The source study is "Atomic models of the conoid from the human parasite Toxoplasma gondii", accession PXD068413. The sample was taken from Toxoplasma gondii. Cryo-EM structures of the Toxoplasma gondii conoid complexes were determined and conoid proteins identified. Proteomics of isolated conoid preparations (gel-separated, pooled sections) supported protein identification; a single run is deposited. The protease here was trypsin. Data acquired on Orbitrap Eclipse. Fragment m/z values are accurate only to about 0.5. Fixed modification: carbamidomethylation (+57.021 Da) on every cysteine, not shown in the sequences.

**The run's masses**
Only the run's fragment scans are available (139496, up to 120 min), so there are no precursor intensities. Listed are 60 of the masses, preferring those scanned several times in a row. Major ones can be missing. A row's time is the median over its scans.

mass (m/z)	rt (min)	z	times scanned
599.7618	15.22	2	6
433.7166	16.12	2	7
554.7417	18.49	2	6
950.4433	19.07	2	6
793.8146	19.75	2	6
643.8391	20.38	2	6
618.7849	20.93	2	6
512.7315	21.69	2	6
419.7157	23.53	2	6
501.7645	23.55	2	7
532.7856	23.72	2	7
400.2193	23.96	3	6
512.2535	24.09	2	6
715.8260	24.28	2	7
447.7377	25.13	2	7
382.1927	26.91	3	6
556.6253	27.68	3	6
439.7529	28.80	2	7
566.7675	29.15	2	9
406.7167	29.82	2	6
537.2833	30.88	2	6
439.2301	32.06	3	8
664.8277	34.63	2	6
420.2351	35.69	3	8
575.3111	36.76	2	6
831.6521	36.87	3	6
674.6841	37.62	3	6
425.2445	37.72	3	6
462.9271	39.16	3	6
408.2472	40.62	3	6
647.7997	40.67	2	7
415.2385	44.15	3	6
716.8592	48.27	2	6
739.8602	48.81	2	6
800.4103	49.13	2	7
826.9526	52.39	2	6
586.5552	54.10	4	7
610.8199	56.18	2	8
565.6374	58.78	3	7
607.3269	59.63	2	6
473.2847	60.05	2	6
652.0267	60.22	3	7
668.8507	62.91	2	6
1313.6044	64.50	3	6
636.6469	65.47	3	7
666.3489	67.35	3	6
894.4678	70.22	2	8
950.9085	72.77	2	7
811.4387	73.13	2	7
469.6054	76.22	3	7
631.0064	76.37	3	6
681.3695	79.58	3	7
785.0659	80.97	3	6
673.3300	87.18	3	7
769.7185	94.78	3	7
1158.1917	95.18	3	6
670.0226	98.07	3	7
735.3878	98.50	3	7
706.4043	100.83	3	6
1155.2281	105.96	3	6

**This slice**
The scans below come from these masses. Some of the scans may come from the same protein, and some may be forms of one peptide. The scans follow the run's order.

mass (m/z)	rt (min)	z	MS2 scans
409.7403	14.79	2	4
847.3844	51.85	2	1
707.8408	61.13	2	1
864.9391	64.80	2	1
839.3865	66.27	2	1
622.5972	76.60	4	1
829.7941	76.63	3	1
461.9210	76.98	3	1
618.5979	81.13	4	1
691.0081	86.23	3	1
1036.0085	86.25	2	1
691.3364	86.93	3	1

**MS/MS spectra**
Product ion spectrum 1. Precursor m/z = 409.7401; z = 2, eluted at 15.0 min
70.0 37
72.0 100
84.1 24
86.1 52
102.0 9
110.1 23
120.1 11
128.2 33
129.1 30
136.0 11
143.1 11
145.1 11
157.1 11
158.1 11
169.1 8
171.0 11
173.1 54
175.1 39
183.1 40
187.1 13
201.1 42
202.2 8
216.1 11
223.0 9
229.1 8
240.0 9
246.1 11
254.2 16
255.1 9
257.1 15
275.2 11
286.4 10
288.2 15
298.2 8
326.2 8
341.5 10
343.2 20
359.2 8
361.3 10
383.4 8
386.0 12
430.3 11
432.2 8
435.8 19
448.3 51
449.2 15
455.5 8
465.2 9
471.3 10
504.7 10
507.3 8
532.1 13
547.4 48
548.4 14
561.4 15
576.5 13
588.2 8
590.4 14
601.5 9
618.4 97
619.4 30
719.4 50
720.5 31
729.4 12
Top candidate: VTAVSSVR
P(correct): 99%
Protein: Alpha-galactosidase (TGRH88_003420, A0A7J6KDS8)
Marked peaks: {"y1": 175.1, "y3": 361.3, "y4": 448.3, "y5": 547.4, "y6": 618.4, "y7": 719.4, "b2": 201.1, "y1-H2O": 157.1, "y2-NH3": 257.1, "b2-H2O": 183.1, "b3-H2O": 254.2, "a2": 173.1, "y4-H2O or a5": 430.3, "y4 isotope": 449.2, "y5 isotope": 548.4, "y6 isotope": 619.4, "y7 isotope": 720.5}

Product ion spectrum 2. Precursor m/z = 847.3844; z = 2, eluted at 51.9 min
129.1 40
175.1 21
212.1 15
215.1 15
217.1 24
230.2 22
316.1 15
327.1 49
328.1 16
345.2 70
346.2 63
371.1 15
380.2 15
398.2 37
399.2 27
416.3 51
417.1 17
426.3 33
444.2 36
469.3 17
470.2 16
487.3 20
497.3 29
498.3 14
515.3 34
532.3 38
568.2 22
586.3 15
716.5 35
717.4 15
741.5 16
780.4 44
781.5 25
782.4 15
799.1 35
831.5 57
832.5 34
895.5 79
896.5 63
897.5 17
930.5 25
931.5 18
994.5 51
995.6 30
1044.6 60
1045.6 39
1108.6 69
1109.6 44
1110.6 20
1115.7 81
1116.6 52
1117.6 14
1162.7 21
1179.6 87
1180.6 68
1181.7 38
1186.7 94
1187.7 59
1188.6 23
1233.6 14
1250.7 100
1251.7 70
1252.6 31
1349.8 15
Top candidate: GATDVAANVDTM(+15.99)WGNR
P(correct): 99%
Protein: Alpha-galactosidase (TGRH88_003420, A0A7J6KDS8)
Marked peaks: {"y1": 175.1, "y4": 532.3, "y6": 780.4, "y7": 895.5, "y8": 994.5, "y9": 1108.6, "y10": 1179.6, "y11": 1250.7, "y12": 1349.8, "b2": 129.1, "b3": 230.2, "b4": 345.2, "b5": 444.2, "b6": 515.3, "b7": 586.3, "b12": 1162.7, "y11-NH3": 1233.6, "b3-H2O": 212.1, "b4-H2O": 327.1, "b5-H2O": 426.3, "b6-H2O": 497.3, "b7-H2O": 568.2, "a5": 416.3, "a6": 487.3, "y8 isotope": 995.6, "y9 isotope": 1109.6, "y10 isotope": 1180.6, "y11 isotope": 1251.7}

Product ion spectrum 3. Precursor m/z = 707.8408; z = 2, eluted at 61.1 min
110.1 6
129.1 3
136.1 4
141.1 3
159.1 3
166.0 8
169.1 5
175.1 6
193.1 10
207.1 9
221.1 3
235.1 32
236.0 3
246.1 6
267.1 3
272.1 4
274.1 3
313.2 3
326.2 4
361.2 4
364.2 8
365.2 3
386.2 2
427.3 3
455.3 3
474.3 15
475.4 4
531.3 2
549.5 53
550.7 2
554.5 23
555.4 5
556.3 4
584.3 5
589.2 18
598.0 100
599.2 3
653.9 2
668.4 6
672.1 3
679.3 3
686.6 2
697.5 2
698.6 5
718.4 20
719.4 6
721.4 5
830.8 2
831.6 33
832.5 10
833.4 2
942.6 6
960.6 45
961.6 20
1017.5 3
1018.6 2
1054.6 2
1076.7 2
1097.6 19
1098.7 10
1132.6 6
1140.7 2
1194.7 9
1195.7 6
Top candidate: GYPHEIEDIWR
P(correct): 99%
Protein: Alpha-galactosidase (TGRH88_003420, A0A7J6KDS8)
Marked peaks: {"y1": 175.1, "y2": 361.2, "y3": 474.3, "y4": 589.2, "y5": 718.4, "y6": 831.6, "y7": 960.6, "y8": 1097.6, "y8++": 549.5, "y9": 1194.7, "y9++": 598.0, "b2": 221.1, "b4": 455.3, "b5": 584.3, "b6": 697.5, "b9": 1054.6, "y7-H2O": 942.6, "a2": 193.1, "a4": 427.3, "imm H": 110.1, "imm Y": 136.1, "imm W": 159.1, "y3 isotope": 475.4, "y5 isotope": 719.4, "y6 isotope": 832.5, "y7 isotope": 961.6, "y8 isotope": 1098.7, "y9 isotope": 1195.7}

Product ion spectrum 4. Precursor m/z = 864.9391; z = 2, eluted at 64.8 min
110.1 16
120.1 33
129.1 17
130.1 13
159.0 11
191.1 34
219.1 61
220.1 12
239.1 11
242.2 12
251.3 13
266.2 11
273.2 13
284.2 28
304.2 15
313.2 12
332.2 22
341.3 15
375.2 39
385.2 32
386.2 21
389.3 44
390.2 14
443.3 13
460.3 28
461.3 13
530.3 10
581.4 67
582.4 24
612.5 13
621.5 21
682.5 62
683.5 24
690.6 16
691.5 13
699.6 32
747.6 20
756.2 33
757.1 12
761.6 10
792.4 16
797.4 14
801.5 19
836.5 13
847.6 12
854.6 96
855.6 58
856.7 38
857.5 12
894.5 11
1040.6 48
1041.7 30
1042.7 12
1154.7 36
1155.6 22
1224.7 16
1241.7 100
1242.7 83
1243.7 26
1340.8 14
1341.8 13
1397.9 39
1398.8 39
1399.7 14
Top candidate: FAIGVSNWGDTPVTHK
P(correct): 99%
Protein: Alpha-galactosidase (TGRH88_003420, A0A7J6KDS8)
Marked peaks: {"y2": 284.2, "y3": 385.2, "y5": 581.4, "y6": 682.5, "y7": 797.4, "y8": 854.6, "y9": 1040.6, "y10": 1154.7, "y11": 1241.7, "y11++": 621.5, "y12": 1340.8, "y13": 1397.9, "y13++": 699.6, "y14++": 756.2, "b2": 219.1, "b3": 332.2, "b4": 389.3, "y2-H2O": 266.2, "y8-H2O": 836.5, "y13-H2O++": 690.6, "a2": 191.1, "a3": 304.2, "a5": 460.3, "imm H": 110.1, "imm W": 159.0, "b4 isotope": 390.2, "y5 isotope": 582.4, "y6 isotope": 683.5, "y8 isotope": 855.6, "y9 isotope": 1041.7, "y10 isotope": 1155.6, "y11 isotope": 1242.7, "y12 isotope": 1341.8, "y13 isotope": 1398.8}

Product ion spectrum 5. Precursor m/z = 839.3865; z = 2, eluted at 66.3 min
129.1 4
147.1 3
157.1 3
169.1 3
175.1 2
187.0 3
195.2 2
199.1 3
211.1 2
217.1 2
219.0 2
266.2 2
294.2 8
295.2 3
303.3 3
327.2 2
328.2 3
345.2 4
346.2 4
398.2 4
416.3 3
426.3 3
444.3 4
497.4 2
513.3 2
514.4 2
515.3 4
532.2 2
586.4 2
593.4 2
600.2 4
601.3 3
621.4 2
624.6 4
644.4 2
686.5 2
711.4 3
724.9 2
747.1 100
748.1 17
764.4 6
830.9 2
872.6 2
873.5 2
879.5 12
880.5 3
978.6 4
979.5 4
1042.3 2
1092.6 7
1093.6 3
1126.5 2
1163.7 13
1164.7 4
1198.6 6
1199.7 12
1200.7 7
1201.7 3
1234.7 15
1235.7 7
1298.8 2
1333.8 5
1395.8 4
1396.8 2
Relative to scan 2, this peptide measures about 16.00 Da lighter. Shared peaks include that scan's b2, b4, b5, b7, y1 and y4. Shifted by that mass: that scan's y6 to 764.4, y7 to 879.5, y8 to 978.6, y9 to 1092.6, y10 to 1163.7.
Top candidate: GATDVAANVDTMWGNR
P(correct): 99%
Protein: Alpha-galactosidase (TGRH88_003420, A0A7J6KDS8)
Marked peaks: {"y1": 175.1, "y3": 346.2, "y4": 532.2, "y6": 764.4, "y7": 879.5, "y8": 978.6, "y9": 1092.6, "y10": 1163.7, "y11": 1234.7, "y12": 1333.8, "y13++": 724.9, "b2": 129.1, "b4": 345.2, "b5": 444.3, "b7": 586.4, "y1-H2O": 157.1, "b4-H2O": 327.2, "b5-H2O": 426.3, "b6-H2O": 497.4, "a5": 416.3, "y7 isotope": 880.5, "y9 isotope": 1093.6, "y10 isotope": 1164.7, "y11 isotope": 1235.7}

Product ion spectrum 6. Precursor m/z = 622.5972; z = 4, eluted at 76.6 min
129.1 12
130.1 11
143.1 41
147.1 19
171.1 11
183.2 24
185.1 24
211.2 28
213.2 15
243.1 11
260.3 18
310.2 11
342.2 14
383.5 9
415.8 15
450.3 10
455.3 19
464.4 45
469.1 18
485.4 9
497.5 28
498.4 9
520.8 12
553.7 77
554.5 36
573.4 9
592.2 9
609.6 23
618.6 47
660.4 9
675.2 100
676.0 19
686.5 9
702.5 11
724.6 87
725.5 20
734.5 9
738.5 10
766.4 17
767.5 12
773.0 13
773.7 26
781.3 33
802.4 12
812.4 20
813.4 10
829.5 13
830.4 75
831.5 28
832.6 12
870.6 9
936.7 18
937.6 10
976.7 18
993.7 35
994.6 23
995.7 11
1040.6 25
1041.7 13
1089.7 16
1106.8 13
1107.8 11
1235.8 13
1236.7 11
Top candidate: GIM(+15.99)RPDGSPLVIELGPHETVLLK
P(correct): 99%
Protein: Alpha-galactosidase (TGRH88_003420, A0A7J6KDS8)
Marked peaks: {"y1": 147.1, "y2": 260.3, "y5": 573.4, "y6": 702.5, "y8": 936.7, "y8++": 469.1, "y9": 993.7, "y9++": 497.5, "y10": 1106.8, "y11": 1235.8, "y12++": 675.2, "y13++": 724.6, "y14++": 781.3, "y15++": 829.5, "y15+++": 553.7, "b2": 171.1, "b6": 686.5, "b8": 830.4, "b8++": 415.8, "b9++": 464.4, "b10": 1040.6, "b10++": 520.8, "y1-H2O": 129.1, "y10-NH3": 1089.7, "b8-H2O": 812.4, "a2": 143.1, "a8": 802.4, "b8 isotope": 831.5, "y8 isotope": 937.6, "y9 isotope": 994.6, "b10 isotope": 1041.7, "y10 isotope": 1107.8, "y11 isotope": 1236.7}

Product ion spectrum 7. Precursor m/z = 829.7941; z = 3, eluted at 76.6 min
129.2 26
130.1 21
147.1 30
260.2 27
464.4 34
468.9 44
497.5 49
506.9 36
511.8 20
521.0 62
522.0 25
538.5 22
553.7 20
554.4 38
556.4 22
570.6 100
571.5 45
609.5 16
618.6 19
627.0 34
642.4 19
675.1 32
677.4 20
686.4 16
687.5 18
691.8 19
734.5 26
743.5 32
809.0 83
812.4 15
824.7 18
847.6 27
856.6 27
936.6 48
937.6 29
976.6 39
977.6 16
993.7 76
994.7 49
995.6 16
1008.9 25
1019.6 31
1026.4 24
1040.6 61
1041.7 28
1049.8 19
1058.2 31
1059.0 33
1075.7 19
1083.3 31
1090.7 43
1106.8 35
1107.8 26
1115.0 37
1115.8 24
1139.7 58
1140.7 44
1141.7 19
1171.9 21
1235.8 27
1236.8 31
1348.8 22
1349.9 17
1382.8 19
Same neutral mass as scan 6, at another charge and at about the same time. Recurring here: that scan's y1, y2, y8, y8++, y9, y9++, y10 and y12++.
Top candidate: GIM(+15.99)RPDGSPLVIELGPHETVLLK
P(correct): 99%
Protein: Alpha-galactosidase (TGRH88_003420, A0A7J6KDS8)
Marked peaks: {"y1": 147.1, "y2": 260.2, "y8": 936.6, "y8++": 468.9, "y9": 993.7, "y9++": 497.5, "y10": 1106.8, "y11++": 618.6, "y12": 1348.8, "y12++": 675.1, "b6": 686.4, "b9++": 464.4, "b10": 1040.6, "b10++": 521.0, "b11": 1139.7, "b11++": 570.6, "b12++": 627.0, "b13++": 691.8, "b19++": 1008.9, "b20++": 1058.2, "b21++": 1115.0, "y1-H2O": 129.2, "y5-NH3": 556.4, "y11-H2O++": 609.5, "b8-H2O": 812.4, "b7 or b21+++": 743.5, "y11 or b12-NH3": 1235.8, "y8 isotope": 937.6, "y9 isotope": 994.7, "b10 isotope": 1041.7, "y10 isotope": 1107.8, "b11 isotope": 1140.7, "y12 isotope": 1349.9}

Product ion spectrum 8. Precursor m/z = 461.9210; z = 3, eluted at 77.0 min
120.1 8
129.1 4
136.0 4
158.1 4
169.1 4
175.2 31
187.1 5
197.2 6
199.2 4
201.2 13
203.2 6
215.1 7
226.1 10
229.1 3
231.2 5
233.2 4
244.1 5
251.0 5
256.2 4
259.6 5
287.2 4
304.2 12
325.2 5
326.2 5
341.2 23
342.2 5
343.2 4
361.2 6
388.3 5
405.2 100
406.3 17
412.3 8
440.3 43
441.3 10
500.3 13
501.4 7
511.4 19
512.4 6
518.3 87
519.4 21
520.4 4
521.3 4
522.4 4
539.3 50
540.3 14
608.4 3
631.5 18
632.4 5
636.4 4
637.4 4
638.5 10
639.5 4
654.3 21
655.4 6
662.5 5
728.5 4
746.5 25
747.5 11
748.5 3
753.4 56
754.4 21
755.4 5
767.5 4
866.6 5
Top candidate: VPQDVVDILTER
P(correct): 99%
Protein: Alpha-galactosidase (TGRH88_003420, A0A7J6KDS8)
Marked peaks: {"y1": 175.2, "y2": 304.2, "y3": 405.2, "y3++": 203.2, "y4": 518.3, "y5": 631.5, "y6": 746.5, "b2": 197.2, "b3": 325.2, "b4": 440.3, "b5": 539.3, "b6": 638.5, "b7": 753.4, "b8": 866.6, "y2-NH3": 287.2, "y3-NH3": 388.3, "y4-H2O": 500.3, "y6-H2O": 728.5, "a4": 412.3, "a5": 511.4, "y3 isotope": 406.3, "b4 isotope": 441.3, "y4 isotope": 519.4, "b5 isotope": 540.3, "y5 isotope": 632.4, "b6 isotope": 639.5, "y6 isotope": 747.5, "b7 isotope": 754.4}

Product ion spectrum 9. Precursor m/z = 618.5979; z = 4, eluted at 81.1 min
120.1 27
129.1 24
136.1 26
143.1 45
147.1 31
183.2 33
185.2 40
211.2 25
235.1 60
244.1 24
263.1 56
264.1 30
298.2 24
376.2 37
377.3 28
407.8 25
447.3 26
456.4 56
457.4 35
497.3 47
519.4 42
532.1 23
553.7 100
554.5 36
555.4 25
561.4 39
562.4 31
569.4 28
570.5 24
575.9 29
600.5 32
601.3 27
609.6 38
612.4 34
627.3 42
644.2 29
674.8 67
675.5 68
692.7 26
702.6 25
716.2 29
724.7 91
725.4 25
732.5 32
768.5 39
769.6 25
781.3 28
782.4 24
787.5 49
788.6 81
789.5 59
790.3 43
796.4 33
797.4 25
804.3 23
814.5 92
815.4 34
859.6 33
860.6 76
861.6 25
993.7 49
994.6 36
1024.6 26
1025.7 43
Compared with scan 6, this peptide measures about 16.00 Da lighter. Recurring here: that scan's y1, y6, y9, y12++, y13++ and y14++. Moved by the same mass, divided by the ion's charge: that scan's b8 to 814.5, b8++ to 407.8, b9++ to 456.4, b10 to 1024.6.
Top candidate: GIMRPDGSPLVIELGPHETVLLK
P(correct): 99%
Protein: Alpha-galactosidase (TGRH88_003420, A0A7J6KDS8)
Marked peaks: {"y1": 147.1, "y6": 702.6, "y9": 993.7, "y12++": 674.8, "y13++": 724.7, "y14++": 781.3, "b8": 814.5, "b8++": 407.8, "b9++": 456.4, "b10": 1024.6, "b15++": 768.5, "y1-H2O": 129.1, "a2": 143.1, "b8 isotope": 815.4, "y9 isotope": 994.6}

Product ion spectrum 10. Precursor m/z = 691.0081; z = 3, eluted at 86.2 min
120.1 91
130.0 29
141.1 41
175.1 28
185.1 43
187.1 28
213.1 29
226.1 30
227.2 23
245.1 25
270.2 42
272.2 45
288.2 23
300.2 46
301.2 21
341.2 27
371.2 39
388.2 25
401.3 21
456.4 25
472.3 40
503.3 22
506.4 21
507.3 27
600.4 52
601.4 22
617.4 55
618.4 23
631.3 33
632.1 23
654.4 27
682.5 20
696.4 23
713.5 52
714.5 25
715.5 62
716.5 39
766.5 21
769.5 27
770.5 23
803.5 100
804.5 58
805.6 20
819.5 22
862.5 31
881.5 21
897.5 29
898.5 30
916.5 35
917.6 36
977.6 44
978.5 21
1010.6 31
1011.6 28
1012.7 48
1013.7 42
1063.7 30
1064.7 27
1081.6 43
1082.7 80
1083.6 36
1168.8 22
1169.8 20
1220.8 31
Top candidate: FQM(+15.99)SWSPQFLSVNGLASR
P(correct): 99%
Protein: Alpha-galactosidase (TGRH88_003420, A0A7J6KDS8)
Marked peaks: {"y1": 175.1, "y5": 503.3, "y6": 617.4, "y8": 803.5, "y9": 916.5, "y10": 1063.7, "y16++": 898.5, "b5": 696.4, "y2-NH3": 245.1, "imm F": 120.1, "y6 isotope": 618.4, "y8 isotope": 804.5}

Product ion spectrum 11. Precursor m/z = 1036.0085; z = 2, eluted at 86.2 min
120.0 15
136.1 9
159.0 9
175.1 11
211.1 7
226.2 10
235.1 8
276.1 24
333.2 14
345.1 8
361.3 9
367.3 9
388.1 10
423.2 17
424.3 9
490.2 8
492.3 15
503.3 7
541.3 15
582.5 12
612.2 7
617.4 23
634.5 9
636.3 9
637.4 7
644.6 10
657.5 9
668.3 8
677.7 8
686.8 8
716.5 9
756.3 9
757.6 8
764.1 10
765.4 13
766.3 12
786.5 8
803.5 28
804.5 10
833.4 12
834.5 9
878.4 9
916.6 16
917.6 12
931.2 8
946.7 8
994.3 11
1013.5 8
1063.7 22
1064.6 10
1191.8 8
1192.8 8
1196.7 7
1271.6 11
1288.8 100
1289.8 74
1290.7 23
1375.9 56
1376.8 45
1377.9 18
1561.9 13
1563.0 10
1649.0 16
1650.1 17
Same neutral mass as scan 10, in a different charge state and at about the same time. Shared peaks include scan 10's y1, y5, y6, y8, y9 and y10.
Top candidate: FQM(+15.99)SWSPQFLSVNGLASR
P(correct): 99%
Protein: Alpha-galactosidase (TGRH88_003420, A0A7J6KDS8)
Marked peaks: {"y1": 175.1, "y3": 333.2, "y5": 503.3, "y6": 617.4, "y7": 716.5, "y8": 803.5, "y9": 916.6, "y10": 1063.7, "y11": 1191.8, "y12": 1288.8, "y13": 1375.9, "y14": 1561.9, "y15": 1649.0, "b2": 276.1, "b3": 423.2, "y8-NH3": 786.5, "b4-H2O": 492.3, "b6-H2O": 765.4, "a5": 668.3, "y8 isotope": 804.5, "y10 isotope": 1064.6, "y12 isotope": 1289.8, "y13 isotope": 1376.8, "y14 isotope": 1563.0, "y15 isotope": 1650.1}

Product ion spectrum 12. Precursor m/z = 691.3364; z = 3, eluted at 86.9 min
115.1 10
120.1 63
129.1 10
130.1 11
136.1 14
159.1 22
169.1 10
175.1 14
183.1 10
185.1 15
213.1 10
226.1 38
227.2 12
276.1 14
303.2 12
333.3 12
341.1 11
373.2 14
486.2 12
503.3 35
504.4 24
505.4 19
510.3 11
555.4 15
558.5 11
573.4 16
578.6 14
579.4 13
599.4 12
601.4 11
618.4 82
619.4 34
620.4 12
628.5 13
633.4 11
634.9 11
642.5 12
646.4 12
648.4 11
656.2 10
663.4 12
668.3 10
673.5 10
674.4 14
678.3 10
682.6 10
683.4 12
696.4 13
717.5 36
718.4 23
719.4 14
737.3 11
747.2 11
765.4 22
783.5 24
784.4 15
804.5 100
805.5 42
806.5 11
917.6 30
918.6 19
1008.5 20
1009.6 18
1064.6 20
Against scan 10, this peptide measures about 0.98 Da heavier. Shared peaks include that scan's b5, y1 and y5.
Top candidate: FQM(+15.99)SWSPQFLSVN(+0.98)GLASR
P(correct): 98%
Protein: Alpha-galactosidase (TGRH88_003420, A0A7J6KDS8)
Marked peaks: {"y1": 175.1, "y3": 333.3, "y5": 503.3, "y6": 618.4, "y7": 717.5, "y8": 804.5, "y9": 917.6, "y10": 1064.6, "b2": 276.1, "b4": 510.3, "b5": 696.4, "b6": 783.5, "b8": 1008.5, "b9++": 578.6, "b10++": 634.9, "y6-NH3": 601.4, "b6-H2O": 765.4, "a5": 668.3, "b5-H2O or b11++": 678.3, "imm F": 120.1, "imm W": 159.1, "y6 isotope": 619.4, "b6 isotope": 784.4, "y8 isotope": 805.5, "y9 isotope": 918.6}

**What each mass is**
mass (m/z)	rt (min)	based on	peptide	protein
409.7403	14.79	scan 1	VTAVSSVR	Alpha-galactosidase (A0A7J6KDS8)
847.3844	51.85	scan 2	GATDVAANVDTM(+15.99)WGNR	Alpha-galactosidase (A0A7J6KDS8)
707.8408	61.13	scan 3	GYPHEIEDIWR	Alpha-galactosidase (A0A7J6KDS8)
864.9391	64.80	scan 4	FAIGVSNWGDTPVTHK	Alpha-galactosidase (A0A7J6KDS8)
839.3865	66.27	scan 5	GATDVAANVDTMWGNR	Alpha-galactosidase (A0A7J6KDS8)
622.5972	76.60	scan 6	GIM(+15.99)RPDGSPLVIELGPHETVLLK	Alpha-galactosidase (A0A7J6KDS8)
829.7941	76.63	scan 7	GIM(+15.99)RPDGSPLVIELGPHETVLLK	Alpha-galactosidase (A0A7J6KDS8)
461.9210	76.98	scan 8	VPQDVVDILTER	Alpha-galactosidase (A0A7J6KDS8)
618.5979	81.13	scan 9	GIMRPDGSPLVIELGPHETVLLK	Alpha-galactosidase (A0A7J6KDS8)
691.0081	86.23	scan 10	FQM(+15.99)SWSPQFLSVNGLASR	Alpha-galactosidase (A0A7J6KDS8)
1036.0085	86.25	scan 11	FQM(+15.99)SWSPQFLSVNGLASR	Alpha-galactosidase (A0A7J6KDS8)
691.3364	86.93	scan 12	FQM(+15.99)SWSPQFLSVN(+0.98)GLASR	Alpha-galactosidase (A0A7J6KDS8)

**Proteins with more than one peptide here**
- Scans 1, 2, 3, 4, 5, 6, 7, 8, 9, 10, 11 and 12: 7 peptides of Alpha-galactosidase (TGRH88_003420, A0A7J6KDS8). These scans cover residues 317-324, 328-345, 373-400, 419-434, 449-459 and 464-486 of its 747 residues.